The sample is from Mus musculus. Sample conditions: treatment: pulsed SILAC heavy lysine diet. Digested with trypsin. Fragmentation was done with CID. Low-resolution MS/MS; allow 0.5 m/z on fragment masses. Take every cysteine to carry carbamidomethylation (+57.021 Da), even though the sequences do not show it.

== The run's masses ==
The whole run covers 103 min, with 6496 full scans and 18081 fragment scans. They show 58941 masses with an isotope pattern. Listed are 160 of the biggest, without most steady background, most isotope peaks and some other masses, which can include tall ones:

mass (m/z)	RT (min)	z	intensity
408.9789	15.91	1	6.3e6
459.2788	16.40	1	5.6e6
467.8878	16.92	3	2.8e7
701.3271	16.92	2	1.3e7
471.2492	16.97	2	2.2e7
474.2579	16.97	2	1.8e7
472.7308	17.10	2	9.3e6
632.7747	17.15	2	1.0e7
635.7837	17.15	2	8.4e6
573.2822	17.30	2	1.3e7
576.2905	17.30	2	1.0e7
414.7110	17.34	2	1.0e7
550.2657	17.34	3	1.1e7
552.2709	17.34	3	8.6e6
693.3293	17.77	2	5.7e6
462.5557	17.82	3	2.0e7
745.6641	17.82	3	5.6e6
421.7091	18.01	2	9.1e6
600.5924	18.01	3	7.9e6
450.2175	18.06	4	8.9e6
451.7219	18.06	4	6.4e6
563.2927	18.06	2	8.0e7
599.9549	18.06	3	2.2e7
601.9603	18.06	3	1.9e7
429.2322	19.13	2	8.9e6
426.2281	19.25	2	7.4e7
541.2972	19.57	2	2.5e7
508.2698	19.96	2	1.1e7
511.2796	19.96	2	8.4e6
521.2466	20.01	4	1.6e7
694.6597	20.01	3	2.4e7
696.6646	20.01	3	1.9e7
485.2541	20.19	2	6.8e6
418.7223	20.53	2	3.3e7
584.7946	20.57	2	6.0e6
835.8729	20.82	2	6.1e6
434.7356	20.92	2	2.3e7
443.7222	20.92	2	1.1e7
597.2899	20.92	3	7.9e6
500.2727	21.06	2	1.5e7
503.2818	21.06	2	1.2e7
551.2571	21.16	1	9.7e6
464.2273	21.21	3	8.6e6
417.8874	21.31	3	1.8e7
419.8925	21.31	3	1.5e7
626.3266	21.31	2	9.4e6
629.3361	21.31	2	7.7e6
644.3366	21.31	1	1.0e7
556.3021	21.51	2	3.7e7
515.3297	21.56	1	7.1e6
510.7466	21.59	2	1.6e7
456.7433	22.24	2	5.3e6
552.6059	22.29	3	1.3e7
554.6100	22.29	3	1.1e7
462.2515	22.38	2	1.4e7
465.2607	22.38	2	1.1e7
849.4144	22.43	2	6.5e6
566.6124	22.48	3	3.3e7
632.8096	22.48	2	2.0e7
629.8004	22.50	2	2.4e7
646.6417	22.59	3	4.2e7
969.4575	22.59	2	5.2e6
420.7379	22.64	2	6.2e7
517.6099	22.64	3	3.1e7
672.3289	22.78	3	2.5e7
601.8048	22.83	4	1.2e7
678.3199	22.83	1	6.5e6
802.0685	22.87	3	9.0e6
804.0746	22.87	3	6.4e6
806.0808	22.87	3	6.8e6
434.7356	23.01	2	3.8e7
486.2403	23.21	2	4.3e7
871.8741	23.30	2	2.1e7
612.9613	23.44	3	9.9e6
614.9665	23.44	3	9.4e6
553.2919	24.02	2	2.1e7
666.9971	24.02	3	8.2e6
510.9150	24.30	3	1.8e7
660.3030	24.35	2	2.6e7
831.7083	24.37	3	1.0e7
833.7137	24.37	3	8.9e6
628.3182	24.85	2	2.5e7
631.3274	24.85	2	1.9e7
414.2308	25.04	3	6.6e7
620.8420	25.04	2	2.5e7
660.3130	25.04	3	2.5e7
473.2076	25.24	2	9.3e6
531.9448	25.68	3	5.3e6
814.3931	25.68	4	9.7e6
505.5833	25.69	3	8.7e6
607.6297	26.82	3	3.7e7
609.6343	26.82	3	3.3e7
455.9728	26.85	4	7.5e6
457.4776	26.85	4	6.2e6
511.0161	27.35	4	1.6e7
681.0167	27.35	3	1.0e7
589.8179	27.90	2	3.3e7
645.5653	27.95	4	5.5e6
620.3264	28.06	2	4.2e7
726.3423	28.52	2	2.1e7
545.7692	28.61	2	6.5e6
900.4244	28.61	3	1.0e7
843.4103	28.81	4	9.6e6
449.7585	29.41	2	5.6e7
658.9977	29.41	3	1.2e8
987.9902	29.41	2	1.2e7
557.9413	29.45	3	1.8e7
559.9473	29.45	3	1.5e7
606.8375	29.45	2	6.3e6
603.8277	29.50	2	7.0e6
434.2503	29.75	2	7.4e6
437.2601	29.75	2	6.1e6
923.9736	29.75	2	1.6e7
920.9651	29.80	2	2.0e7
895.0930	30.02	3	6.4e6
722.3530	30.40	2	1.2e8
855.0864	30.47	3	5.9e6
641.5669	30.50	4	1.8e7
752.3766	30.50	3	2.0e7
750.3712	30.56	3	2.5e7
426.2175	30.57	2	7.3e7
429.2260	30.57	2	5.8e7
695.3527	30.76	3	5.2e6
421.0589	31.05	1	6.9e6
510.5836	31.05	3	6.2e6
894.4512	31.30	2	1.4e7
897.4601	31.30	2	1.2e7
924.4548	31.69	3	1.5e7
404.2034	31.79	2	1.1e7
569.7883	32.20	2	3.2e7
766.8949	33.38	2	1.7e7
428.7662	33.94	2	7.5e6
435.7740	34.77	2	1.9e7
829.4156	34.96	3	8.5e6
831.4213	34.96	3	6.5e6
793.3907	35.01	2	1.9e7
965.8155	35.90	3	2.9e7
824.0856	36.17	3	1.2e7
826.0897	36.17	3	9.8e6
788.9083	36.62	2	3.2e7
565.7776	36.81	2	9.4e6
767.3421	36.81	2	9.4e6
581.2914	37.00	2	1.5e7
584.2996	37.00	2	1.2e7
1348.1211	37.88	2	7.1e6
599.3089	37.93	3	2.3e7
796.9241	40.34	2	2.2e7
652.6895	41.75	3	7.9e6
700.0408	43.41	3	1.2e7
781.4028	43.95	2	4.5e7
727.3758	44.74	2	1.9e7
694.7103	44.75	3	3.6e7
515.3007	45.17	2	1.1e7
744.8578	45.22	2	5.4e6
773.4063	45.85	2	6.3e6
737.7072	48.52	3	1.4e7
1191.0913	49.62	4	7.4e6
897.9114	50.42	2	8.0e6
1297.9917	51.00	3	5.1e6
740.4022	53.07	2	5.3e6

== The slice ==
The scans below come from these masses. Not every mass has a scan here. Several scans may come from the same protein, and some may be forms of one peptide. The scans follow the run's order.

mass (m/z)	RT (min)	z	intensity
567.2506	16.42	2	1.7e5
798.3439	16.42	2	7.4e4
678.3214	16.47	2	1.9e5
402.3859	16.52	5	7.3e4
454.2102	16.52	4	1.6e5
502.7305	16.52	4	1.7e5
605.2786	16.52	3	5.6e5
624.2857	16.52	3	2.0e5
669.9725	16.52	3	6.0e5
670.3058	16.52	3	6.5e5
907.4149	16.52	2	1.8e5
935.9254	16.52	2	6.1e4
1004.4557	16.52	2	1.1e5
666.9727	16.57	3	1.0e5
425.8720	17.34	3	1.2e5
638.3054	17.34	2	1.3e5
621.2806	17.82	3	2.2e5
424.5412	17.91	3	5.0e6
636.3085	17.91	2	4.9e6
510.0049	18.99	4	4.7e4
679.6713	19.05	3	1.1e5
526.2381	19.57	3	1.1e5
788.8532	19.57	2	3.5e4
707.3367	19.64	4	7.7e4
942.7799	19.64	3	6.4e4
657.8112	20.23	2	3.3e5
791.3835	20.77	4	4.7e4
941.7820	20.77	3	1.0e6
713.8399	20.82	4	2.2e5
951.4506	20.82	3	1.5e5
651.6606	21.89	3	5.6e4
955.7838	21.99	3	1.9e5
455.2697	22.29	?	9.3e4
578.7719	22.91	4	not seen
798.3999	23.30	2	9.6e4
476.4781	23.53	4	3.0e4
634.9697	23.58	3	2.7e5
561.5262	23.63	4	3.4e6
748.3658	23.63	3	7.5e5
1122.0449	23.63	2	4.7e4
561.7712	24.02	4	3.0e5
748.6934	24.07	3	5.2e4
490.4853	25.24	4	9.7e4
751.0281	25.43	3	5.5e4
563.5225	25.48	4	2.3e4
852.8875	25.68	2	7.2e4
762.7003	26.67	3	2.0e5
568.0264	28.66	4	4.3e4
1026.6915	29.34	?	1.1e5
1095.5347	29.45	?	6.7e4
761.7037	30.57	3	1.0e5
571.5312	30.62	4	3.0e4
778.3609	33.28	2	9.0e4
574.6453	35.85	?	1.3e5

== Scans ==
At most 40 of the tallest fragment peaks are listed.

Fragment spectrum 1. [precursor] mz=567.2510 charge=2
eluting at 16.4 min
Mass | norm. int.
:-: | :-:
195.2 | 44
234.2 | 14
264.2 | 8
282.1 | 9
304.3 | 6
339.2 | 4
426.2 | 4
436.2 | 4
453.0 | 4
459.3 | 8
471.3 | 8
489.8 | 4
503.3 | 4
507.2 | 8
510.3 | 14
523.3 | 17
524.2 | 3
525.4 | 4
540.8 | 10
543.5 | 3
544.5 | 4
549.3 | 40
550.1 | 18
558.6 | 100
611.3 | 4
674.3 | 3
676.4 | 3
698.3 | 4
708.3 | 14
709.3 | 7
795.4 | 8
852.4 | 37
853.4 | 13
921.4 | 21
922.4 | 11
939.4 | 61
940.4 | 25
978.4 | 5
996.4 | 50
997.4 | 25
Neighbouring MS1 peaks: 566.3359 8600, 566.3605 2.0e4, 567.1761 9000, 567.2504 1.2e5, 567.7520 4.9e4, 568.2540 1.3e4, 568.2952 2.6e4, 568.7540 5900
Fragment matches: 436.2 is y4 | 523.3 is y5 | 708.3 is y7 | 795.4 is y8 | 852.4 is y9 | 939.4 is y10 | 996.4 is y11 | 195.2 is b2 | 282.1 is b3 | 339.2 is b4 | 426.2 is b5 | 611.3 is b7 | 698.3 is b8 | 921.4 is y10-H2O | 978.4 is y11-H2O | 489.8 is y11-H2O^2 | 264.2 is b3-H2O | 558.6 is prec-H2O^2 | 524.2 is y5 M+1 | 709.3 is y7 M+1 | 853.4 is y9 M+1 | 940.4 is y10 M+1 | 997.4 is y11 M+1
Peptide candidates:
1. HGSGSGQSSSSR (confidence 99%)

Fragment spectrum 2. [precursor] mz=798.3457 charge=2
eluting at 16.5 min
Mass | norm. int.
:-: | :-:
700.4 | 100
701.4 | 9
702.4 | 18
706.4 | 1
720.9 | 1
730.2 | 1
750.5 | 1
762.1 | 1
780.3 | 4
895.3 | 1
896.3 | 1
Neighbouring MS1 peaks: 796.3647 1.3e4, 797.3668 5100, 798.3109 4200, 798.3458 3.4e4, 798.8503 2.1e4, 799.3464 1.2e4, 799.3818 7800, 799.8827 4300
Fragment matches: no assignments
Peptide candidates:
1. HSGSGHGHGQGQGQAGH (confidence 55%)

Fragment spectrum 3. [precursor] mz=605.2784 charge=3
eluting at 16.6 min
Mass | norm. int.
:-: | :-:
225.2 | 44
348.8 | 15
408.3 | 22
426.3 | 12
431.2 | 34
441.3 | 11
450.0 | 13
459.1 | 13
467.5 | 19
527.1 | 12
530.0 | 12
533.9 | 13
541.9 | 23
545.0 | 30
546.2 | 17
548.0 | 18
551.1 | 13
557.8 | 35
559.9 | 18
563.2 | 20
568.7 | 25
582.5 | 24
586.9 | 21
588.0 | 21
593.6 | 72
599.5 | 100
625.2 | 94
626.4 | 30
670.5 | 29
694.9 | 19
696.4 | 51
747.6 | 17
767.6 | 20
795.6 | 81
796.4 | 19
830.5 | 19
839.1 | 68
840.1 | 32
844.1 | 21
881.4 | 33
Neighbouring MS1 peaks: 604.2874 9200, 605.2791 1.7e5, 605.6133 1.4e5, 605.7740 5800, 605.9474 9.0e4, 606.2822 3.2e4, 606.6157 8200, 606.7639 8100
Fragment matches: 431.2 is y3 | 625.2 is y5 | 696.4 is y6 | 348.8 is y6^2 | 881.4 is y8 | 441.3 is y8^2 | 533.9 is y10^2 | 694.9 is y13^2 | 795.6 is y16^2 | 839.1 is y17^2 | 225.2 is b2 | 426.3 is b5 | 563.2 is b6 | 467.5 is b10^2 | 559.9 is b12^2 or y17^3 | 599.5 is prec-H2O^3
Peptide candidates:
1. HSGSGHGQGQGQAGHQQR (confidence 99%)

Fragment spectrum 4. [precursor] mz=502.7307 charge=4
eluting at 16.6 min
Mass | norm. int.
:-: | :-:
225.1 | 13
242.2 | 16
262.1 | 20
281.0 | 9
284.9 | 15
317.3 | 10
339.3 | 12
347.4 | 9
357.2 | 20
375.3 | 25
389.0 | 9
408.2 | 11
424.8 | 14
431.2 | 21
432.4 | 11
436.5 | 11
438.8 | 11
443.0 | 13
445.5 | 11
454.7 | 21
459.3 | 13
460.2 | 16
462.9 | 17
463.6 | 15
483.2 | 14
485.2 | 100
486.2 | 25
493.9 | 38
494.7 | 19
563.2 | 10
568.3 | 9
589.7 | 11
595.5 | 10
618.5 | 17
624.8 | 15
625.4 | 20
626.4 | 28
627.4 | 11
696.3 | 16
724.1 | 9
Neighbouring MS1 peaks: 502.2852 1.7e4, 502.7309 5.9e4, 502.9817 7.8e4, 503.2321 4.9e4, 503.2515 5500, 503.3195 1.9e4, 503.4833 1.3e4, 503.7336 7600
Fragment matches: 431.2 is y3 | 568.3 is y4 | 625.4 is y5 | 696.3 is y6 | 626.4 is y12^2 | 225.1 is b2 | 563.2 is b6
Peptide candidates:
1. HSGSGHGHGQGQGQAGHQQR (confidence 90%)

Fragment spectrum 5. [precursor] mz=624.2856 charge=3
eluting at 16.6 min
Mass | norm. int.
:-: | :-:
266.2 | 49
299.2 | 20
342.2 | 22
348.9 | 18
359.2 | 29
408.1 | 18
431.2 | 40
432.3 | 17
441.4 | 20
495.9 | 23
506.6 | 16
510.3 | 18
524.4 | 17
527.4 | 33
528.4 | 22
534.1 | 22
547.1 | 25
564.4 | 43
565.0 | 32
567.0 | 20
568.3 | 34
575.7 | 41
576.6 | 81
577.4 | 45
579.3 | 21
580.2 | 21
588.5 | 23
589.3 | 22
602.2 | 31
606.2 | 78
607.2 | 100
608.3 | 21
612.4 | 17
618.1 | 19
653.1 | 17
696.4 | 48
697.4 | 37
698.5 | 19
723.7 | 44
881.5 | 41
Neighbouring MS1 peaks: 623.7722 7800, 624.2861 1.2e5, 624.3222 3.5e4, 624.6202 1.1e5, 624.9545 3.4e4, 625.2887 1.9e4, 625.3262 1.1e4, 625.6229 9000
Against scan 4, this peptide measures about 137.06 Da lighter. The two peak together, so the shorter may have broken off the longer in the ion source. Recurring here: that scan's y3, y4 and y6.
Fragment matches: 431.2 is y3 | 568.3 is y4 | 696.4 is y6 | 348.9 is y6^2 | 881.5 is y8 | 441.4 is y8^2 | 534.1 is y10^2 | 723.7 is y14^2 | 576.6 is y17^3 | 495.9 is b11^2 | 524.4 is b12^2 | 588.5 is b13^2 | 408.1 is b5-H2O | 602.2 is b7-H2O | 579.3 is b13-H2O^2
Peptide candidates:
1. SGSGHGHGQGQGQAGHQQR (confidence 90%)

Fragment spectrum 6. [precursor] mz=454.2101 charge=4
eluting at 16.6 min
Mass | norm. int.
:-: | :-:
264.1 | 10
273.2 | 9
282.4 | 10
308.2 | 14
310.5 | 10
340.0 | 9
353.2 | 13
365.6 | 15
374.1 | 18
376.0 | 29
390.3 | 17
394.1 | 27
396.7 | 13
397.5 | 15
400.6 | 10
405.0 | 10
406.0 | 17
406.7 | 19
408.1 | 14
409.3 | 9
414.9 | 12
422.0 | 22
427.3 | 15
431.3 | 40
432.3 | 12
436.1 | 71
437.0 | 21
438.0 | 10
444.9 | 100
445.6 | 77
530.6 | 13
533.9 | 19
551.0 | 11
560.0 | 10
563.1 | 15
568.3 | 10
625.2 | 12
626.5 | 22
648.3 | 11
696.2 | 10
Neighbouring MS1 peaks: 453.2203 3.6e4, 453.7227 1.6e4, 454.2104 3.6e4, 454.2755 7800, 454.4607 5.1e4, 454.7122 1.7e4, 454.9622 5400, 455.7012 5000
The same neutral mass as scan 3, at another charge and at about the same time. Recurring here: that scan's b6, y3, y5, y6 and y10^2.
Fragment matches: 431.3 is y3 | 568.3 is y4 | 625.2 is y5 | 696.2 is y6 | 533.9 is y10^2 | 626.5 is y12^2 | 563.1 is b6 | 264.1 is b3-H2O | 408.1 is b5-H2O | 432.3 is y3 M+1
Peptide candidates:
1. HSGSGHGQGQGQAGHQQR (confidence 99%)

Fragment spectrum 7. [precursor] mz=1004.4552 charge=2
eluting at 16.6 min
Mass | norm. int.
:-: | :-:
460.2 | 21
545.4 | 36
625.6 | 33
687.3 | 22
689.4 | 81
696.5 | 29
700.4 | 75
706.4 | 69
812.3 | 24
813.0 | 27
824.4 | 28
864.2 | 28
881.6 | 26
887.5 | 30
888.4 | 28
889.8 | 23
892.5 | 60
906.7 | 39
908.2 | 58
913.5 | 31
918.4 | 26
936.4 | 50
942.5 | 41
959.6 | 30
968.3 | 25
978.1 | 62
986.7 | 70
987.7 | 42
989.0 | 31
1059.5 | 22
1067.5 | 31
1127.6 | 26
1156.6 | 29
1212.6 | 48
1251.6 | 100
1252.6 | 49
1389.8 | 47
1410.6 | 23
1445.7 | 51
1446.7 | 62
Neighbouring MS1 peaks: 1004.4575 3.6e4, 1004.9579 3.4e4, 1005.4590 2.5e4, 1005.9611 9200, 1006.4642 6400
Fragment matches: 625.6 is y5 | 696.5 is y6 | 824.4 is y7 | 881.6 is y8 | 1251.6 is y12 | 1445.7 is y14 | 864.2 is y17^2 | 892.5 is y18^2 | 936.4 is y19^2 | 942.5 is b10 | 1127.6 is b12 | 545.4 is b6-H2O | 1156.6 is a13 | 1252.6 is y12 M+1
Peptide candidates:
1. HSGSGHGHGQGQGQAGHQQR (confidence 99%)

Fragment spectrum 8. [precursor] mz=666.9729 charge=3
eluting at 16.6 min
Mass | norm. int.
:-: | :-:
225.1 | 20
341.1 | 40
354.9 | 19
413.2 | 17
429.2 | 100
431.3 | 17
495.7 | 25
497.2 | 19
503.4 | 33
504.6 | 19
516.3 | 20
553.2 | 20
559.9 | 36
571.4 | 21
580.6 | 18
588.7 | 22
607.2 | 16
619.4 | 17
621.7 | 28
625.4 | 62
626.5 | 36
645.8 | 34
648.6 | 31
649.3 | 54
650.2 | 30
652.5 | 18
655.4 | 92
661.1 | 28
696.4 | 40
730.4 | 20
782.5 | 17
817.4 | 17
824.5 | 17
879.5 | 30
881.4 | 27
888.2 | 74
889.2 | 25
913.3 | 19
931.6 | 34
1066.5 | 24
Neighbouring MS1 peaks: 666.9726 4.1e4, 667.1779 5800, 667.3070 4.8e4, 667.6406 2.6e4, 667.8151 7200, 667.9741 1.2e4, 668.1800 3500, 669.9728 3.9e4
Fragment matches: 431.3 is y3 | 625.4 is y5 | 696.4 is y6 | 824.5 is y7 | 881.4 is y8 | 1066.5 is y10 | 888.2 is y18^2 | 931.6 is y19^2 | 621.7 is y19^3 | 225.1 is b2 | 495.7 is b11^2 | 559.9 is b12^2 | 588.7 is b13^2 | 652.5 is b14^2 | 913.3 is b19^2 | 607.2 is y5-H2O | 730.4 is b8-H2O | 661.1 is prec-H2O^3
Peptide candidates:
1. HSGSGQGHGQGQGQAGHQQR (confidence 99%)

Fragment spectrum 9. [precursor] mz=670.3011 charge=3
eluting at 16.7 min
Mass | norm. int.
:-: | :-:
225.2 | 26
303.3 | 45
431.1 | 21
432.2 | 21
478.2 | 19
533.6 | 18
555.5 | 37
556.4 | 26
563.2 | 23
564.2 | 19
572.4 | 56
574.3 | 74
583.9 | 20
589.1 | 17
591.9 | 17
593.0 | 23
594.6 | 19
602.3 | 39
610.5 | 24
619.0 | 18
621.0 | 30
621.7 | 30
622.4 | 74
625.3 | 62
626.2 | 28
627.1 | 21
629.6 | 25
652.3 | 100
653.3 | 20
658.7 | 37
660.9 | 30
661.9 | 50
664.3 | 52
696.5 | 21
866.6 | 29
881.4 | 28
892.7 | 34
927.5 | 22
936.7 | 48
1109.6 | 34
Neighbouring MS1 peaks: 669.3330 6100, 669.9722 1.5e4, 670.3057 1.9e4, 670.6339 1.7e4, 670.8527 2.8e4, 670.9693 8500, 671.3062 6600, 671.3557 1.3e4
Fragment matches: 303.3 is y2 | 431.1 is y3 | 625.3 is y5 | 696.5 is y6 | 881.4 is y8 | 533.6 is y10^2 | 892.7 is y18^2 | 936.7 is y19^2 | 225.2 is b2 | 563.2 is b6 | 927.5 is y19-H2O^2 | 602.3 is b7-H2O | 664.3 is prec-H2O^3 | 626.2 is y5 M+1
Peptide candidates:
1. HSGSGHGHGEGQGQAGHQQR (confidence 99%)

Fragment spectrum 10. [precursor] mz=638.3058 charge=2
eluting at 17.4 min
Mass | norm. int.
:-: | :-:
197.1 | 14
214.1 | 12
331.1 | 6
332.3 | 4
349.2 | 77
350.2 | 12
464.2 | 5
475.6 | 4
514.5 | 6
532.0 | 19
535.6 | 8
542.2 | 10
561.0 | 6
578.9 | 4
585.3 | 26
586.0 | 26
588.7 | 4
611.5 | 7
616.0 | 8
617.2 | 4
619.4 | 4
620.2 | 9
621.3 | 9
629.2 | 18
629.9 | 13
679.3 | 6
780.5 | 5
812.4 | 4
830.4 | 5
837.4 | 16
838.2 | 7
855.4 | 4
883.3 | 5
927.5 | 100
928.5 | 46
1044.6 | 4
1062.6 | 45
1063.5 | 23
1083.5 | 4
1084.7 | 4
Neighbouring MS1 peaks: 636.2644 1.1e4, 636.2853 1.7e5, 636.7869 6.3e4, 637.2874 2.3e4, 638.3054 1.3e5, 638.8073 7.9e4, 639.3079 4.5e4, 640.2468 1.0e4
Fragment matches: 349.2 is y3 | 464.2 is y4 | 679.3 is y6 | 780.5 is y7 | 837.4 is y8 | 1062.6 is y10 | 532.0 is y10^2 | 214.1 is b2 | 812.4 is b8 | 927.5 is b9 | 1044.6 is y10-H2O | 197.1 is b2-NH3 | 1083.5 is b11-H2O | 629.2 is prec-H2O^2 | 350.2 is y3 M+1 | 838.2 is y8 M+1 | 928.5 is b9 M+1 | 1063.5 is y10 M+1
Peptide candidates:
1. GRPQGTSQDSSR (confidence 99%)

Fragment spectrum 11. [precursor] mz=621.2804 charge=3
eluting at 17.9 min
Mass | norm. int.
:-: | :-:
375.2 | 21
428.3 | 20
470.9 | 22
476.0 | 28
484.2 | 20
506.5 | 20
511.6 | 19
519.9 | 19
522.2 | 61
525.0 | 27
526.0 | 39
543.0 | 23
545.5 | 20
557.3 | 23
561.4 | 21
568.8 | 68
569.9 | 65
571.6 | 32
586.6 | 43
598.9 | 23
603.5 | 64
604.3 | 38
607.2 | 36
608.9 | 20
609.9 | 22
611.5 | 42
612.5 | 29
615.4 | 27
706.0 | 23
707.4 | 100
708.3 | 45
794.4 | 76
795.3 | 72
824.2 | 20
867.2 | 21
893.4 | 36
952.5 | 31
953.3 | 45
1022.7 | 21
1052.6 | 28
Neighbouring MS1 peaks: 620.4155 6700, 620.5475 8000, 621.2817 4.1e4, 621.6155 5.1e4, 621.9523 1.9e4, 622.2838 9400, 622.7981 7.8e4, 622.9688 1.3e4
Fragment matches: 522.2 is y6 | 707.4 is y8 | 794.4 is y9 | 893.4 is y10 | 511.6 is y12^2 | 607.2 is b13^2 | 824.2 is y18^2 or b8-NH3 | 615.4 is prec-H2O^3
Peptide candidates:
1. QSSGSEQHGAVSGQSSGSGK (confidence 90%)

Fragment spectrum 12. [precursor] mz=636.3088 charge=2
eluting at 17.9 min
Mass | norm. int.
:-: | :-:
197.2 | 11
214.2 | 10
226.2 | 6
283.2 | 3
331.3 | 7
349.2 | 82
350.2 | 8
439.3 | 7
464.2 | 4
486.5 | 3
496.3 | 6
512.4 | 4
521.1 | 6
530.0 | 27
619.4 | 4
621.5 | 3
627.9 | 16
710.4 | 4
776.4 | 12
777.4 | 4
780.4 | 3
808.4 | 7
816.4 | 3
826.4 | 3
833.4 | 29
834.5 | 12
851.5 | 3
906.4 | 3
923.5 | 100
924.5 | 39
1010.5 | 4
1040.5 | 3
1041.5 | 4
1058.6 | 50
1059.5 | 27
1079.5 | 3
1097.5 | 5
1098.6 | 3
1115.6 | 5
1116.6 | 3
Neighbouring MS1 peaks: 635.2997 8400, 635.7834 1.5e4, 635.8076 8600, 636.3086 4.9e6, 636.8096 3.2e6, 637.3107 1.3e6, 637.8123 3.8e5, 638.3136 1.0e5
Fragment matches: 349.2 is y3 | 464.2 is y4 | 776.4 is y7 | 833.4 is y8 | 1058.6 is y10 | 530.0 is y10^2 | 214.2 is b2 | 439.3 is b4 | 496.3 is b5 | 808.4 is b8 | 923.5 is b9 | 1010.5 is b10 | 1097.5 is b11 | 816.4 is y8-NH3 | 1040.5 is y10-H2O | 1041.5 is y10-NH3 | 197.2 is b2-NH3 | 906.4 is b9-NH3 | 1079.5 is b11-H2O | 283.2 is a3 | 780.4 is a8 | 350.2 is y3 M+1 | 777.4 is y7 M+1 | 834.5 is y8 M+1 | 924.5 is b9 M+1 | 1059.5 is y10 M+1 | 1098.6 is b11 M+1
Peptide candidates:
1. GRPQGPSQDSSR (confidence 99%)

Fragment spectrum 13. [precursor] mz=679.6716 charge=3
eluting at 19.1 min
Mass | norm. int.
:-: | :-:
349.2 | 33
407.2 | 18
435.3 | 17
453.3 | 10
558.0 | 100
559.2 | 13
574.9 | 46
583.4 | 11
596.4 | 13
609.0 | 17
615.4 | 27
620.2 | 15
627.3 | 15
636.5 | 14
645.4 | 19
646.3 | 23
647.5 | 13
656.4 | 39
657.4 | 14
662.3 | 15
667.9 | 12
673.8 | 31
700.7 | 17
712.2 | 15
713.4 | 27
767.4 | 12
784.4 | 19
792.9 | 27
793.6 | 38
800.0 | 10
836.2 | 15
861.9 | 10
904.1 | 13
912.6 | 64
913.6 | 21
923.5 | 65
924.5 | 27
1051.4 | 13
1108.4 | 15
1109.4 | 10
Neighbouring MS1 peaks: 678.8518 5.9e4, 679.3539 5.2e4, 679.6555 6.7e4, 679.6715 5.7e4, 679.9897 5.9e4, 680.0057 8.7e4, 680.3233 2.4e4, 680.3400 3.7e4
Fragment matches: 656.4 is y6 | 784.4 is y7 | 558.0 is y10^2 | 615.4 is y11^2 | 800.0 is y15^2 | 912.6 is y17^2 | 609.0 is y17^3 | 923.5 is b9 | 627.3 is b12^2 | 767.4 is y7-NH3 | 662.3 is b7-H2O | 453.3 is b9-H2O^2 or y12^3 | 673.8 is prec-H2O^3 | 657.4 is y6 M+1 | 924.5 is b9 M+1
Peptide candidates:
1. GRPQGPSQDSSRQPQAGQR (confidence 90%)

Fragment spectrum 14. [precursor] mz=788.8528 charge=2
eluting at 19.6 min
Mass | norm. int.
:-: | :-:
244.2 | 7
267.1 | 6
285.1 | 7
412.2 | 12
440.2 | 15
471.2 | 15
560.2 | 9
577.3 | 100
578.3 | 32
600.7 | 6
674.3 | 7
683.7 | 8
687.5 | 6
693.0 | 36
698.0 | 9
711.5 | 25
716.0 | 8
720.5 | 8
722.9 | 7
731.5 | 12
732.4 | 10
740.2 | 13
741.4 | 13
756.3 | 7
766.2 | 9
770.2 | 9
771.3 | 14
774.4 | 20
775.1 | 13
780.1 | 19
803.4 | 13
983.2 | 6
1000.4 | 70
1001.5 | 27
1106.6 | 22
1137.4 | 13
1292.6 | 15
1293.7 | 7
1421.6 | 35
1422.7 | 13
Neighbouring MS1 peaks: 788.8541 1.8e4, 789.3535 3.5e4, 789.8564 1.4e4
Fragment matches: 285.1 is y2 | 471.2 is y4 | 774.4 is y7 | 1000.4 is y9 | 1137.4 is y10 | 244.2 is b2 | 440.2 is b4 | 577.3 is b5 | 674.3 is b6 | 803.4 is b7 | 1106.6 is b10 | 1292.6 is b12 | 1421.6 is b13 | 267.1 is y2-H2O | 756.3 is y7-H2O | 412.2 is a4 | 560.2 is b5-NH3 or y10-H2O^2 | 780.1 is prec-H2O^2 | 578.3 is b5 M+1 | 1001.5 is y9 M+1 | 1293.7 is b12 M+1 | 1422.7 is b13 M+1
Peptide candidates:
1. RSPVHPESSEGEEH (confidence 99%)

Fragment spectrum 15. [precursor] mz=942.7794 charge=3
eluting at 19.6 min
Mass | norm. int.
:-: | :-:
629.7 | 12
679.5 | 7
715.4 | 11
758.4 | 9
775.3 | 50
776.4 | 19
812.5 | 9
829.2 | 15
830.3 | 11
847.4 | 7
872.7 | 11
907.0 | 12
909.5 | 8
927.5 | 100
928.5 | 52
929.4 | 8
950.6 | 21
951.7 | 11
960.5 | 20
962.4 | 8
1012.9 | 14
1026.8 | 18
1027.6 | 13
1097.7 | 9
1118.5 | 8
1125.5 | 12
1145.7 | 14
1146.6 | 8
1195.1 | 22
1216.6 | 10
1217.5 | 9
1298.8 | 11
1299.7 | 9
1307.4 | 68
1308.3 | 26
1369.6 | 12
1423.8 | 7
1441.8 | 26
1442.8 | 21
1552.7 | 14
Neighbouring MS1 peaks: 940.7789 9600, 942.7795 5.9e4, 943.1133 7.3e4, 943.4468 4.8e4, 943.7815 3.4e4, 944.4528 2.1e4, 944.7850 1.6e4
Relative to scan 10, this peptide measures about 1550.72 Da heavier. Recurring here: scan 10's b8 and b9. Shifted by that mass, divided by the ion's charge: scan 10's y10^2 to 1307.4 (y26^2 here).
Fragment matches: 775.3 is y8 | 960.5 is y10 | 1145.7 is y12 | 1216.6 is y13 | 1441.8 is y15 | 907.0 is y18^2 | 950.6 is y19^2 | 715.4 is y21^3 | 1307.4 is y26^2 | 812.5 is b8 | 927.5 is b9 | 629.7 is b12^2 | 962.4 is b19^2 | 1026.8 is b20^2 | 1118.5 is b22^2 | 758.4 is y8-NH3 | 1423.8 is y15-H2O | 1552.7 is y16-NH3 | 909.5 is b9-H2O | 776.4 is y8 M+1 | 928.5 is b9 M+1 | 1146.6 is y12 M+1 | 1442.8 is y15 M+1
Peptide candidates:
1. GRPQGTSQDSSRQPQAGQGQPSQSGSGR (confidence 90%)

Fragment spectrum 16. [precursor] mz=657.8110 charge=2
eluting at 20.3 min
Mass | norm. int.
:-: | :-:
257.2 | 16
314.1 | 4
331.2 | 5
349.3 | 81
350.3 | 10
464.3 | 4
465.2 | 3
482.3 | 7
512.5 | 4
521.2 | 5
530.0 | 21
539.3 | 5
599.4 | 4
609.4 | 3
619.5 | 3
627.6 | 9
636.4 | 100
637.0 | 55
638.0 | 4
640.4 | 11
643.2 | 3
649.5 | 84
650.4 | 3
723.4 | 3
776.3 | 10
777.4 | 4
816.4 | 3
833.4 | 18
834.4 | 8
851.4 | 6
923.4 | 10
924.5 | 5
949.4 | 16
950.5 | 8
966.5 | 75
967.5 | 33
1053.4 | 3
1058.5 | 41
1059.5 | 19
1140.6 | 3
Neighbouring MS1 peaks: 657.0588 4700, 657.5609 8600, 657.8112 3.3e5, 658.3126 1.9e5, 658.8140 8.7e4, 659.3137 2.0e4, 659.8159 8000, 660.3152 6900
Relative to scan 12, the neutral mass is about 43.00 Da heavier. Recurring here: scan 12's y3, y7, y8, y10 and y10^2. Moved by the same mass: scan 12's b2 to 257.2, b4 to 482.3, b5 to 539.3, b8 to 851.4, b9 to 966.5.
Fragment matches: 349.3 is y3 | 776.3 is y7 | 833.4 is y8 | 1058.5 is y10 | 530.0 is y10^2 | 257.2 is b2 | 482.3 is b4 | 539.3 is b5 | 636.4 is b6 | 723.4 is b7 | 851.4 is b8 | 966.5 is b9 | 1053.4 is b10 | 1140.6 is b11 | 816.4 is y8-NH3 | 949.4 is b9-NH3 | 350.3 is y3 M+1 | 777.4 is y7 M+1 | 950.5 is b9-NH3 M+1 | 967.5 is b9 M+1 | 1059.5 is y10 M+1
Peptide candidates:
1. (carb)-GRPQGPSQDSSR (confidence 85%)

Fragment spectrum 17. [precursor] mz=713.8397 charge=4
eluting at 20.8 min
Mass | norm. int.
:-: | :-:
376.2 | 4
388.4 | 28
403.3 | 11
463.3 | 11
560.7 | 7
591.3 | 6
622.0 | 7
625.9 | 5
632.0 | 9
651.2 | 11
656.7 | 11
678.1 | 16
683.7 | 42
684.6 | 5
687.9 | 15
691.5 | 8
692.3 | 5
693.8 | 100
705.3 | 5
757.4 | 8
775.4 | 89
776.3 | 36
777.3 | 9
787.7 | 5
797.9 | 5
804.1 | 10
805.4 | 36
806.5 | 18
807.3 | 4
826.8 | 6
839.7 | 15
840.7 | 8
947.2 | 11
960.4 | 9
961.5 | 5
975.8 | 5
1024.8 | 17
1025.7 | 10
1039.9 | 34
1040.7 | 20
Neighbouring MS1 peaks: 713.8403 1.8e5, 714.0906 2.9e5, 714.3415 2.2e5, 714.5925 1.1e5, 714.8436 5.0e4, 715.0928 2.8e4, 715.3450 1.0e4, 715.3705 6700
Fragment matches: 376.2 is y4 | 463.3 is y5 | 591.3 is y6 | 678.1 is y7 | 775.4 is y8 | 388.4 is y8^2 | 960.4 is y10 | 687.9 is y14^2 | 805.4 is y24^3 | 691.5 is b13^2 | 804.1 is b15^2 | 839.7 is b16^2 | 947.2 is b18^2 | 632.0 is b18^3 | 1039.9 is b20^2 | 693.8 is b20^3 | 757.4 is y8-H2O | 776.3 is y8 M+1 | 961.5 is y10 M+1
Peptide candidates:
1. GRPQGPSQDSSRQPQASQGQPSQSGSGR (confidence 90%)

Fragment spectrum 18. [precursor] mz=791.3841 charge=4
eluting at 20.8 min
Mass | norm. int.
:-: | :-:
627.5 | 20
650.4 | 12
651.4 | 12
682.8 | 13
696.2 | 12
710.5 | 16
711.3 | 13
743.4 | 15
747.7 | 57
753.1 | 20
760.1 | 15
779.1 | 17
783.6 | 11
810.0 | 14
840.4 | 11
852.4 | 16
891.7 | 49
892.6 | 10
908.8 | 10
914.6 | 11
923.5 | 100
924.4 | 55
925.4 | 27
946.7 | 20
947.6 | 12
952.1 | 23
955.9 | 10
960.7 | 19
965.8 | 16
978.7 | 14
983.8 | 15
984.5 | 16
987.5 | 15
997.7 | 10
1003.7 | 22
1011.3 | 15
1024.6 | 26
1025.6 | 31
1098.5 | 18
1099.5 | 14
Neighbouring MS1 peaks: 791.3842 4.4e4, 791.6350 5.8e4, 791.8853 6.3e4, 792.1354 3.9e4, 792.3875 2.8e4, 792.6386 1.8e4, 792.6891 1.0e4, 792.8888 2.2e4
Fragment matches: 743.4 is y15^2 | 779.1 is y16^2 | 891.7 is y18^2 | 747.7 is y22^3 | 923.5 is b9 | 627.5 is b12^2 | 960.7 is b19^2 | 1098.5 is y11-NH3 | 1024.6 is b20^2 or y20-H2O^2 | 924.4 is b9 M+1 | 1099.5 is y11-NH3 M+1
Peptide candidates:
1. GRPQGPSQDSSRQPQAGQGQPSQSGSGRSPR (confidence 90%)

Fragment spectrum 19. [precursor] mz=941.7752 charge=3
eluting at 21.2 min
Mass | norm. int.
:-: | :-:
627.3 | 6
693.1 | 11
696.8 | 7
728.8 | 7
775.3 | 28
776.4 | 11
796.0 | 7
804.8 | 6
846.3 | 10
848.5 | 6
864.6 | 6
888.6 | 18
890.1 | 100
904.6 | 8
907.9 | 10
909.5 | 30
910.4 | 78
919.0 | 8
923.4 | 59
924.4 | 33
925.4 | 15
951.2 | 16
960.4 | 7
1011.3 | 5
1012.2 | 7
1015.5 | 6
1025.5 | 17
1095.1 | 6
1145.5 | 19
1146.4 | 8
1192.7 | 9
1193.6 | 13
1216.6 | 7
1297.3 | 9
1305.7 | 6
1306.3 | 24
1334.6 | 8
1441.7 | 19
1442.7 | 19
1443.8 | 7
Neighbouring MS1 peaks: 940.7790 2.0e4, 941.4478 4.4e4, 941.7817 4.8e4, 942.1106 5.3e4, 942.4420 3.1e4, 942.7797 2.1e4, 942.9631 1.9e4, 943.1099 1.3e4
Fragment matches: 775.3 is y8 | 960.4 is y10 | 1145.5 is y12 | 1216.6 is y13 | 951.2 is y19^2 | 1305.7 is y26^2 | 923.4 is b9 | 627.3 is b12^2 | 1025.5 is b20^2 | 776.4 is y8 M+1 | 924.4 is b9 M+1 | 1146.4 is y12 M+1
Peptide candidates:
1. GRPQGPSQDSSRQPQ(deam)AGQGQPSQSGSGR (confidence 35%)
2. GRPQGPSQDSSRQ(deam)PQAGQGQPSQSGSGR (confidence 30%)
3. GRPQGPSQDSSRQPQAGQGQ(deam)PSQSGSGR (confidence 10%)

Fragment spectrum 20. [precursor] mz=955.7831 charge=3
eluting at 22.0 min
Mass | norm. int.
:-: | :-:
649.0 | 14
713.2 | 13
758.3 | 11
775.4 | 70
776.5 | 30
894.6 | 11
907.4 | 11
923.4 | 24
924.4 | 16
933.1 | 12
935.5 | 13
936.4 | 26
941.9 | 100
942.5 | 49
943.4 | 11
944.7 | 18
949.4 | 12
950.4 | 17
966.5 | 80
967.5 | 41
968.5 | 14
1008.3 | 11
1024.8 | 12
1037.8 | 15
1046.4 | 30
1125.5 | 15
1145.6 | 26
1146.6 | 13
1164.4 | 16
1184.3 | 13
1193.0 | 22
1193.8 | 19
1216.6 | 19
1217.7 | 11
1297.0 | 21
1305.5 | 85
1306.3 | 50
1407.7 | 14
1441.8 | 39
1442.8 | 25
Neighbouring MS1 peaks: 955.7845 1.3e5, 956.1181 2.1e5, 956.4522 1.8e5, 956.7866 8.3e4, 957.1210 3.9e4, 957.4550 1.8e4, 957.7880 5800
Fragment matches: 775.4 is y8 | 1145.6 is y12 | 1216.6 is y13 | 1441.8 is y15 | 907.4 is y18^2 | 1008.3 is y20^2 | 1164.4 is y23^2 | 1305.5 is y26^2 | 966.5 is b9 | 649.0 is b12^2 | 1046.4 is b20^2 | 942.5 is y10-H2O | 1407.7 is b13-NH3 | 944.7 is b18-H2O^2 | 1193.0 is y24^2 or b23-H2O^2 | 776.5 is y8 M+1 | 943.4 is y10-H2O M+1 | 967.5 is b9 M+1 | 1146.6 is y12 M+1 | 1217.7 is y13 M+1 | 1442.8 is y15 M+1
Peptide candidates:
1. (carb)-GRPQGPSQDSSRQPQAGQGQPSQSGSGR (confidence 40%)

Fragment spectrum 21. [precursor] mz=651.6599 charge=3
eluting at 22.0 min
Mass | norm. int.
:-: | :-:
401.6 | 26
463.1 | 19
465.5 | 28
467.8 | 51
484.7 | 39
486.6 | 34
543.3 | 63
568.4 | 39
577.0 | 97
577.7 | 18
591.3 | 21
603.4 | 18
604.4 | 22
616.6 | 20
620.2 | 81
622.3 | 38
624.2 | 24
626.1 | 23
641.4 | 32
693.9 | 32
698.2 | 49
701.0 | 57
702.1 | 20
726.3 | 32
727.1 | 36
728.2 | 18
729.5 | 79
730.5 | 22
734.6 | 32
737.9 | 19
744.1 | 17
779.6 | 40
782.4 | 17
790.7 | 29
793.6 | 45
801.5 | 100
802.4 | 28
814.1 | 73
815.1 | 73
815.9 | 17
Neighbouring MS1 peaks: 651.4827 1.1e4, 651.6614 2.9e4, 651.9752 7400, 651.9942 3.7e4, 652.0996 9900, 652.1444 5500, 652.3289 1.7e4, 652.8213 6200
Fragment matches: 463.1 is y5 | 591.3 is y6 | 801.5 is y8 | 465.5 is y9^2 | 622.3 is y13^2 | 734.6 is y15^2 | 782.4 is b7 | 577.0 is b11^2 | 802.4 is y8 M+1
Peptide candidates:
1. NSRQPQAGQGQPLQSGSGR (confidence 70%)

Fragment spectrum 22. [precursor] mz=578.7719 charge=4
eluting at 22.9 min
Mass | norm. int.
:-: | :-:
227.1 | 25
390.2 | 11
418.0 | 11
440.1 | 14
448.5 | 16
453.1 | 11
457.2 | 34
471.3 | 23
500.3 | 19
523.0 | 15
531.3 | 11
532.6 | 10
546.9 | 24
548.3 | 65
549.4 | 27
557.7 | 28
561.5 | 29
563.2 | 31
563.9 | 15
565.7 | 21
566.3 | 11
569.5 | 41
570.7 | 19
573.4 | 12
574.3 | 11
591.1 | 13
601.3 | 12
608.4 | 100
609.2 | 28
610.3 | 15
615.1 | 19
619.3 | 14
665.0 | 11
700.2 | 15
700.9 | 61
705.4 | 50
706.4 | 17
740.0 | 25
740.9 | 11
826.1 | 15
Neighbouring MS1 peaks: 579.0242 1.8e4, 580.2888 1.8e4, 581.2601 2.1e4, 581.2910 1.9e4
Fragment matches: 390.2 is y3 | 457.2 is y8^2 | 740.0 is y13^2 | 471.3 is b4 | 608.4 is b5 | 601.3 is y5-NH3 | 705.4 is y6 or b6 | 609.2 is b5 M+1
Peptide candidates:
1. RSQVHPEYSEGEAHSEVSQR (confidence 90%)

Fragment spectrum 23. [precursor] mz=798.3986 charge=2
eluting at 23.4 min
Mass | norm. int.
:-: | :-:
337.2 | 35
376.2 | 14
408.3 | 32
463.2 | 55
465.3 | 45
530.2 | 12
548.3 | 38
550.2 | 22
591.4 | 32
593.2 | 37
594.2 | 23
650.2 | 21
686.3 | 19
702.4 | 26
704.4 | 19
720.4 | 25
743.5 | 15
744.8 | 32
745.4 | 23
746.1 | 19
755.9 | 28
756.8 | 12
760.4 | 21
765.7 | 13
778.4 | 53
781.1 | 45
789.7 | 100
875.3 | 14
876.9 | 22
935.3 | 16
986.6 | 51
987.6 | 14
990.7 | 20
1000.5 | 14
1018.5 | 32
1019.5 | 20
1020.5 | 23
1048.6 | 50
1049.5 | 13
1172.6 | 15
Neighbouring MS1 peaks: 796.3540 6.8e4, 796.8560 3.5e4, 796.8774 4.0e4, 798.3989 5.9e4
Fragment matches: 376.2 is y4 | 463.2 is y5 | 591.4 is y6 | 704.4 is y7 | 986.6 is y10 | 337.2 is b3-NH3 | 408.3 is b4-NH3 | 593.2 is b6-NH3 | 650.2 is b7-NH3 | 465.3 is y9^2 or b5-NH3 | 686.3 is y14^2 or y7-H2O | 789.7 is prec-H2O^2
Peptide candidates:
1. QPQAGQGQPLQSGSGR (confidence 90%)

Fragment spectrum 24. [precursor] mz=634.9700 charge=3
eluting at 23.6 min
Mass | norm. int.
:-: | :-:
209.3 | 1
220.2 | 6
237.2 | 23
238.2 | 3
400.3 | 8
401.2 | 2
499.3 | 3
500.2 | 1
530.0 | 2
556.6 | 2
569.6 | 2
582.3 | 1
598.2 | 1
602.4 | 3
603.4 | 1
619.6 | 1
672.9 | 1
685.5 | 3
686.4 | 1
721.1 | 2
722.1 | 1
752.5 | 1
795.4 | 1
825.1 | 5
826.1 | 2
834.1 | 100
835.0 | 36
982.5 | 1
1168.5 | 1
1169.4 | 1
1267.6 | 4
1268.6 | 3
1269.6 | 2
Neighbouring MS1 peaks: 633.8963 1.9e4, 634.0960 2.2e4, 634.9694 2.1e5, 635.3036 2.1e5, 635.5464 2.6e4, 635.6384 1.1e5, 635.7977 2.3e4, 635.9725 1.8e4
Fragment matches: 400.3 is y3 | 499.3 is y4 | 685.5 is y6 | 834.1 is y15^2 | 602.4 is y16^3 | 237.2 is b2 | 825.1 is y15-H2O^2 | 220.2 is b2-NH3 | 401.2 is y3 M+1 | 500.2 is y4 M+1 | 686.4 is y6 M+1
Peptide candidates:
1. VHPESSEGEEHSVVPQR (confidence 90%)

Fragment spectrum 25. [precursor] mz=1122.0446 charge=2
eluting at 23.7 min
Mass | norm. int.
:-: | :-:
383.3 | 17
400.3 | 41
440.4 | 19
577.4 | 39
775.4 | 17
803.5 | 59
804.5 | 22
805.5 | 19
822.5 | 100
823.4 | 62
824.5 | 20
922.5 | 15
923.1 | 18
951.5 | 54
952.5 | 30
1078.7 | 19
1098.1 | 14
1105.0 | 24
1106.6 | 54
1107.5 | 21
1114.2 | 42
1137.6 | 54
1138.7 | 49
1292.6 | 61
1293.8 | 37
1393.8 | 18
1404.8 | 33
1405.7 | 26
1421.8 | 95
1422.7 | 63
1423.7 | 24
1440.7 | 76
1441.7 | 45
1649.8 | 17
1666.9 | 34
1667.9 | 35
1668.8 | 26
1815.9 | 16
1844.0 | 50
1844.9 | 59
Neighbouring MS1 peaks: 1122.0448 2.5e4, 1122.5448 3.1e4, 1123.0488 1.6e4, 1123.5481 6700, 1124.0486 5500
Relative to scan 14, this peptide measures about 666.38 Da heavier. The peaks in common include that scan's b4, b5, b7, b10, b12 and b13. Moved by the same mass: that scan's y2 to 951.5 (y8 here), y4 to 1137.6 (y10 here), y7 to 1440.7 (y13 here), y9 to 1666.9 (y15 here).
Fragment matches: 400.3 is y3 | 822.5 is y7 | 951.5 is y8 | 1137.6 is y10 | 1440.7 is y13 | 1666.9 is y15 | 440.4 is b4 | 577.4 is b5 | 803.5 is b7 | 1106.6 is b10 | 1292.6 is b12 | 1421.8 is b13 | 1844.0 is b17 | 922.5 is b17^2 | 383.3 is y3-NH3 | 1649.8 is y15-NH3 | 775.4 is a7 | 1078.7 is a10 | 1815.9 is a17 | 823.4 is y7 M+1 | 952.5 is y8 M+1 | 1107.5 is b10 M+1 | 1422.7 is b13 M+1 | 1441.7 is y13 M+1 | 1667.9 is y15 M+1 | 1844.9 is b17 M+1
Peptide candidates:
1. RSPVHPESSEGEEHSVVPQR (confidence 90%)

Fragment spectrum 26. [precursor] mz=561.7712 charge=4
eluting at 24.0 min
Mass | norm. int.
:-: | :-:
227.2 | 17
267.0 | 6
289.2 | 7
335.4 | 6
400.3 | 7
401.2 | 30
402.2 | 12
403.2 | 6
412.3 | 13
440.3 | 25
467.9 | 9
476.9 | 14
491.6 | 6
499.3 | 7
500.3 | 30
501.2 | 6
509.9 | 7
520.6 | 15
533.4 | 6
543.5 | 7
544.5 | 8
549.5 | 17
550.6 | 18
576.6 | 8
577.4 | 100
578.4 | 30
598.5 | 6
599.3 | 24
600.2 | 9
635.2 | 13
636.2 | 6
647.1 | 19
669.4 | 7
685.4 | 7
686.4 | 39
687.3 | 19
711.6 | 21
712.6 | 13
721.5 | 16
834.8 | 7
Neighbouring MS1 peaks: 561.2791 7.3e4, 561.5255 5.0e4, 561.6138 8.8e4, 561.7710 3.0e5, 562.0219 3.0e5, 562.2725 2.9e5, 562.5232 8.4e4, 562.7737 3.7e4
Fragment matches: 401.2 is y3 | 500.3 is y4 | 599.3 is y5 | 686.4 is y6 | 476.9 is y8^2 | 721.5 is y13^2 | 440.3 is b4 | 577.4 is b5 | 289.2 is b5^2 | 647.1 is b12^2 | 711.6 is b13^2 | 520.6 is b14^3 | 227.2 is b2-NH3 | 412.3 is a4 or y7^2 | 501.2 is y4 M+1 | 578.4 is b5 M+1 | 600.2 is y5 M+1 | 687.3 is y6 M+1
Peptide candidates:
1. RSPVHPESSEGEEHSVVPER (confidence 99%)

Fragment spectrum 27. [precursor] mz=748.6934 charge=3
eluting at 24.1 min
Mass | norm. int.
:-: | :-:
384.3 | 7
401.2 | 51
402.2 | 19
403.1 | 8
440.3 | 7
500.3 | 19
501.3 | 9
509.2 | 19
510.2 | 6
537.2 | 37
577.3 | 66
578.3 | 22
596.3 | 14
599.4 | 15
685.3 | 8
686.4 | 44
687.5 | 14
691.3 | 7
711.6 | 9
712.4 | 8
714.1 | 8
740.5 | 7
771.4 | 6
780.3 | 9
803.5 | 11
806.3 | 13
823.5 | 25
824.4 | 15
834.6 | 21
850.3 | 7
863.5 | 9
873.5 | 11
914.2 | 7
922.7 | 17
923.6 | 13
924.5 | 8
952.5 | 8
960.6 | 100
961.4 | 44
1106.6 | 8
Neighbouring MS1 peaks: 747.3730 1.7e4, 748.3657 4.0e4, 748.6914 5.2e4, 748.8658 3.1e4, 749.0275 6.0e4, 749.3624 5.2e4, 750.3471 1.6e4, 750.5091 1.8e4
The same neutral mass as scan 26, in a different charge state and at about the same time. Recurring here: that scan's b4, b5, b13^2, y3, y4, y5 and y6.
Fragment matches: 401.2 is y3 | 500.3 is y4 | 599.4 is y5 | 686.4 is y6 | 823.5 is y7 | 834.6 is y15^2 | 440.3 is b4 | 577.3 is b5 | 803.5 is b7 | 1106.6 is b10 | 711.6 is b13^2 | 780.3 is b14^2 | 922.7 is b17^2 | 960.6 is b9-NH3 | 578.3 is b5 M+1 | 687.5 is y6 M+1 | 824.4 is y7 M+1 | 961.4 is b9-NH3 M+1
Peptide candidates:
1. RSPVHPESSEGEEHSVVPER (confidence 99%)

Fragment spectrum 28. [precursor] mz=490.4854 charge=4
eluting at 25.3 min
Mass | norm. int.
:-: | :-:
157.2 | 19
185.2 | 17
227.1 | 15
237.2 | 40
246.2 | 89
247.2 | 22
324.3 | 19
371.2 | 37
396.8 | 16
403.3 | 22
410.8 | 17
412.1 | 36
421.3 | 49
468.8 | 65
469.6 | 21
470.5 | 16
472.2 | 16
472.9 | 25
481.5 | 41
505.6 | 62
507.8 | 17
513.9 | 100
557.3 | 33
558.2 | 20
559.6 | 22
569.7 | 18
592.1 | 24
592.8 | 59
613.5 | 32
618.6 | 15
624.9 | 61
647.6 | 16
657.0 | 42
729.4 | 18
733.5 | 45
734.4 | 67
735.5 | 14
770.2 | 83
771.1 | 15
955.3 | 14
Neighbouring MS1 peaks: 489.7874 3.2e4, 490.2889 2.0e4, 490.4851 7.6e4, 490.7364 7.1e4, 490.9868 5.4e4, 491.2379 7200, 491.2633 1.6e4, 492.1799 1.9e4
Fragment matches: 371.2 is y3 | 557.3 is y5 | 505.6 is y9^2 | 569.7 is y10^2 | 613.5 is y11^2 | 657.0 is y12^2 | 481.5 is y13^3 | 770.2 is y14^2 | 513.9 is y14^3 | 624.9 is y17^3 | 185.2 is b2 | 421.3 is b4 | 324.3 is b6^2 | 734.4 is b7 | 157.2 is a2 or y1-H2O | 735.5 is b7 M+1
Peptide candidates:
1. SPVHPESSEGEEHSVVPR (confidence 99%)

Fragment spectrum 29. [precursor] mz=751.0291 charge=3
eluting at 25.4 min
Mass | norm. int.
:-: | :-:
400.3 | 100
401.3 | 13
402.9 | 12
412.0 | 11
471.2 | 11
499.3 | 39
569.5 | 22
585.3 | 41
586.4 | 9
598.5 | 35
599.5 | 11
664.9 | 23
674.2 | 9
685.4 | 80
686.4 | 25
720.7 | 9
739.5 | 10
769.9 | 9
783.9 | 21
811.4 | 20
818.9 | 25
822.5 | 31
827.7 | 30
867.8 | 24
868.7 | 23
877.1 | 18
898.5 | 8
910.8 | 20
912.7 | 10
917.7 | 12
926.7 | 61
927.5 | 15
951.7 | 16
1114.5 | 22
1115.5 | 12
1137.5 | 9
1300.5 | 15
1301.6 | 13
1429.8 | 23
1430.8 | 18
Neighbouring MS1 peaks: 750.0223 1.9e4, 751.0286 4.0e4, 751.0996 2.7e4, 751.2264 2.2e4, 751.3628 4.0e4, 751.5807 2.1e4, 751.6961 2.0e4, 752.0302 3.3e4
Fragment matches: 400.3 is y3 | 499.3 is y4 | 598.5 is y5 | 685.4 is y6 | 822.5 is y7 | 412.0 is y7^2 | 1137.5 is y10 | 569.5 is y10^2 | 720.7 is y13^2 | 471.2 is b4 | 585.3 is b5 | 811.4 is b7 | 898.5 is b8 | 1114.5 is b10 | 1300.5 is b12 | 1429.8 is b13 | 783.9 is b14^2 | 827.7 is b15^2 | 877.1 is b16^2 | 926.7 is b17^2 | 401.3 is y3 M+1 | 599.5 is y5 M+1 | 686.4 is y6 M+1 | 1115.5 is b10 M+1 | 1301.6 is b12 M+1 | 1430.8 is b13 M+1
Peptide candidates:
1. RSQVNPESSEGEEHSVVPQR (confidence 99%)

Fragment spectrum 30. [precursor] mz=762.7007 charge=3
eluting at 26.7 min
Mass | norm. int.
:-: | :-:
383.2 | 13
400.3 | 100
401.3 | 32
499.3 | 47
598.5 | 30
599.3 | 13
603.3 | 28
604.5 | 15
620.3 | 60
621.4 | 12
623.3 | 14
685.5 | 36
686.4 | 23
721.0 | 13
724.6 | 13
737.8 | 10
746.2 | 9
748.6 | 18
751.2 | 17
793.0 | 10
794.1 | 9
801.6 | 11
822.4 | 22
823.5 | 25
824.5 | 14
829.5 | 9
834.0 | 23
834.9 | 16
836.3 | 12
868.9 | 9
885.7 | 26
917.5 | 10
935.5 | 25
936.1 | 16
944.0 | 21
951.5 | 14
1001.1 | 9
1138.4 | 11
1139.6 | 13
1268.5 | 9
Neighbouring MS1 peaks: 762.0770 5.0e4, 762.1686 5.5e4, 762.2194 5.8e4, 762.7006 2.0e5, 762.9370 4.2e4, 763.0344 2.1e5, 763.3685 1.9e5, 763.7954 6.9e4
Fragment matches: 400.3 is y3 | 499.3 is y4 | 598.5 is y5 | 685.5 is y6 | 822.4 is y7 | 951.5 is y8 | 721.0 is y13^2 | 834.0 is y15^2 | 620.3 is b5 | 801.6 is b14^2 | 944.0 is b17^2 | 383.2 is y3-NH3 | 603.3 is b5-NH3 | 829.5 is b7-NH3 | 885.7 is b16-H2O^2 | 401.3 is y3 M+1 | 599.3 is y5 M+1 | 621.4 is b5 M+1
Peptide candidates:
1. (carb)-RSPVHPESSEGEEHSVVPQR (confidence 35%)

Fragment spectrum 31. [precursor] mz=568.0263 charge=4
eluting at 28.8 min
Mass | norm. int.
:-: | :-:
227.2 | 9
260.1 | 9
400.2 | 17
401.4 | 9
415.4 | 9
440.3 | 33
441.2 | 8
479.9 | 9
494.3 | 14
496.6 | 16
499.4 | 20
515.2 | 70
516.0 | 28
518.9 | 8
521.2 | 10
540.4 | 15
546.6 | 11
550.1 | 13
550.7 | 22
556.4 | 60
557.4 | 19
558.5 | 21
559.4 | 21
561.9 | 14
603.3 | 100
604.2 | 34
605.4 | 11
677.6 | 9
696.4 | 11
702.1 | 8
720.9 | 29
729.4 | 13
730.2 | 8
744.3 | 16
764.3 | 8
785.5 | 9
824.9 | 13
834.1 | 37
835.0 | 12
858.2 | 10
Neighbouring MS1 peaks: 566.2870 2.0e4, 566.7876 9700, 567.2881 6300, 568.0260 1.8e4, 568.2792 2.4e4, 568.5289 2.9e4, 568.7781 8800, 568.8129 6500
Fragment matches: 400.2 is y3 | 499.4 is y4 | 677.6 is y12^2 | 720.9 is y13^2 | 785.5 is y14^2 | 834.1 is y15^2 | 556.4 is y15^3 | 440.3 is b4 | 603.3 is b5 | 415.4 is b7^2 | 227.2 is b2-NH3 | 441.2 is b4 M+1 | 604.2 is b5 M+1
Peptide candidates:
1. RSPVYPESSEGEEHSVVPQR (confidence 90%)

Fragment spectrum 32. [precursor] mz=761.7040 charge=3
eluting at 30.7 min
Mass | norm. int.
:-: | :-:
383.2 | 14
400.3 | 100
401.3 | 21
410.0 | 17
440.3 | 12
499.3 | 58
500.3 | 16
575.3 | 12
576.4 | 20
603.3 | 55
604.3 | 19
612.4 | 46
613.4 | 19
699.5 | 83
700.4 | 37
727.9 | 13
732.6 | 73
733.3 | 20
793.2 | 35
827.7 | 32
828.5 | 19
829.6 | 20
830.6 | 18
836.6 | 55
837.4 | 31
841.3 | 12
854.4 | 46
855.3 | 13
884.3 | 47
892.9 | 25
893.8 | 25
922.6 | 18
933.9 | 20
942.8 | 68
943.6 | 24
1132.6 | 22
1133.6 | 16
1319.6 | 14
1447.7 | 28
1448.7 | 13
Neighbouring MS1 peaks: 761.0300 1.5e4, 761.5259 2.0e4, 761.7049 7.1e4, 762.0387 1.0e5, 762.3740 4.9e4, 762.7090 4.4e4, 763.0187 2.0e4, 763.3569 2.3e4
Fragment matches: 400.3 is y3 | 499.3 is y4 | 612.4 is y5 | 699.5 is y6 | 576.4 is y10^2 | 727.9 is y13^2 | 841.3 is y15^2 | 922.6 is y16^2 | 440.3 is b4 | 603.3 is b5 | 829.6 is b7 | 1132.6 is b10 | 1447.7 is b13 | 793.2 is b14^2 | 892.9 is b16^2 | 942.8 is b17^2 | 383.2 is y3-NH3 | 836.6 is y7 or b15^2 | 401.3 is y3 M+1 | 500.3 is y4 M+1 | 604.3 is b5 M+1 | 613.4 is y5 M+1 | 1133.6 is b10 M+1 | 1448.7 is b13 M+1
Peptide candidates:
1. RSPVYPESSEGEEHSIVPQR (confidence 99%)

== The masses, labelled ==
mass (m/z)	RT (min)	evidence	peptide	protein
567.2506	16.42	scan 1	HGSGSGQSSSSR	Flg2
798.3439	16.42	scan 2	HSGSGHGHGQGQGQAGH (uncertain)	Flg2, if the peptide is right
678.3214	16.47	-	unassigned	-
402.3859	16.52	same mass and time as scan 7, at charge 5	HSGSGHGHGQGQGQAGHQQR	Flg2
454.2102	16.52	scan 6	HSGSGHGQGQGQAGHQQR	Flg2
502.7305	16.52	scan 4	HSGSGHGHGQGQGQAGHQQR	Flg2
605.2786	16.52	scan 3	HSGSGHGQGQGQAGHQQR	Flg2
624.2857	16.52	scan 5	SGSGHGHGQGQGQAGHQQR	Flg2
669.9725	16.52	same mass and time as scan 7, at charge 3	HSGSGHGHGQGQGQAGHQQR	Flg2
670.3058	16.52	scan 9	HSGSGHGHGEGQGQAGHQQR	Flg2
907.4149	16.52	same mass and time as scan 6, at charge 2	HSGSGHGQGQGQAGHQQR	Flg2
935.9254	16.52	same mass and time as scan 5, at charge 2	SGSGHGHGQGQGQAGHQQR	Flg2
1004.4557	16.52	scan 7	HSGSGHGHGQGQGQAGHQQR	Flg2
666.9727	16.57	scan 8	HSGSGQGHGQGQGQAGHQQR	Flg2
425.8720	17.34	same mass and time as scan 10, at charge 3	GRPQGTSQDSSR	Flg2
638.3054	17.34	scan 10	GRPQGTSQDSSR	Flg2
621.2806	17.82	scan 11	QSSGSEQHGAVSGQSSGSGK	Flg2
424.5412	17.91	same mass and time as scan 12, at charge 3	GRPQGPSQDSSR	Flg2
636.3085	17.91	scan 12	GRPQGPSQDSSR	Flg2
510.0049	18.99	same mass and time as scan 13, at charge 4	GRPQGPSQDSSRQPQAGQR	Flg2
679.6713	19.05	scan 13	GRPQGPSQDSSRQPQAGQR	Flg2
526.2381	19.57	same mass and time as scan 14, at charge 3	RSPVHPESSEGEEH	Flg2
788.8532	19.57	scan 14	RSPVHPESSEGEEH	Flg2
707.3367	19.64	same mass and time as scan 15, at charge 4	GRPQGTSQDSSRQPQAGQGQPSQSGSGR	Flg2
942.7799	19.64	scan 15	GRPQGTSQDSSRQPQAGQGQPSQSGSGR	Flg2
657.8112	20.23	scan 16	(carb)-GRPQGPSQDSSR	Flg2
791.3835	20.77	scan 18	GRPQGPSQDSSRQPQAGQGQPSQSGSGRSPR	Flg2
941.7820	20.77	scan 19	GRPQGPSQDSSRQPQ(deam)AGQGQPSQSGSGR (only a guess)	Flg2, if the peptide is right
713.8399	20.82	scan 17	GRPQGPSQDSSRQPQASQGQPSQSGSGR	Flg2
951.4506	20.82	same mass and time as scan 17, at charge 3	GRPQGPSQDSSRQPQASQGQPSQSGSGR	Flg2
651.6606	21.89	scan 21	NSRQPQAGQGQPLQSGSGR (uncertain)	Flg2, if the peptide is right
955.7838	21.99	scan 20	(carb)-GRPQGPSQDSSRQPQAGQGQPSQSGSGR (only a guess)	Flg2, if the peptide is right
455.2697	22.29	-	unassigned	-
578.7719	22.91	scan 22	RSQVHPEYSEGEAHSEVSQR	Flg2
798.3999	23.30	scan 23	QPQAGQGQPLQSGSGR	Flg2
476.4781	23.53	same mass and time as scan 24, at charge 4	VHPESSEGEEHSVVPQR	Flg2
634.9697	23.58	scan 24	VHPESSEGEEHSVVPQR	Flg2
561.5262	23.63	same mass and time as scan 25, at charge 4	RSPVHPESSEGEEHSVVPQR	Flg2
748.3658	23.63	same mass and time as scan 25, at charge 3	RSPVHPESSEGEEHSVVPQR	Flg2
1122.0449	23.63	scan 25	RSPVHPESSEGEEHSVVPQR	Flg2
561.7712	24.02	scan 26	RSPVHPESSEGEEHSVVPER	Flg2
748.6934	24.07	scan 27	RSPVHPESSEGEEHSVVPER	Flg2
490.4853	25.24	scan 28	SPVHPESSEGEEHSVVPR	Flg2
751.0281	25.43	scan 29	RSQVNPESSEGEEHSVVPQR	Flg2
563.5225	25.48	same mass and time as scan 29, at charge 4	RSQVNPESSEGEEHSVVPQR	Flg2
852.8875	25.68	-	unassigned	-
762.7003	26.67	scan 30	(carb)-RSPVHPESSEGEEHSVVPQR (only a guess)	Flg2, if the peptide is right
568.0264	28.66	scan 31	RSPVYPESSEGEEHSVVPQR	Flg2
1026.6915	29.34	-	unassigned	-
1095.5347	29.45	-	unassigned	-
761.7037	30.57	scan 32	RSPVYPESSEGEEHSIVPQR	Flg2
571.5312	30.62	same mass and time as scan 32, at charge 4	RSPVYPESSEGEEHSIVPQR	Flg2
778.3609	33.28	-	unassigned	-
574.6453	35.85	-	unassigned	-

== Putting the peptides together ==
- Scans 1, 3, 4, 5, 6, 7, 8, 9, 10, 11, 12, 13, 14, 15, 16, 17, 18, 22, 23, 24, 25, 26, 27, 28, 29, 31 and 32: 23 peptides of Filaggrin family member 2 (Flg2, A0AAA9WWH7). These scans cover residues 497-508, 542-561, 941-959, 984-995, 1015-1034, 1062-1132, 1140-1158, 1296-1323, 1327-1346, 1739-1756, 1764-1791, 2831-2850, 3067-3086, 3125-3144, 3593-3612, 3749-3768 and 3890-3905 of its 6708 residues. Scans 2, 19, 20, 21 and 30 may belong here too.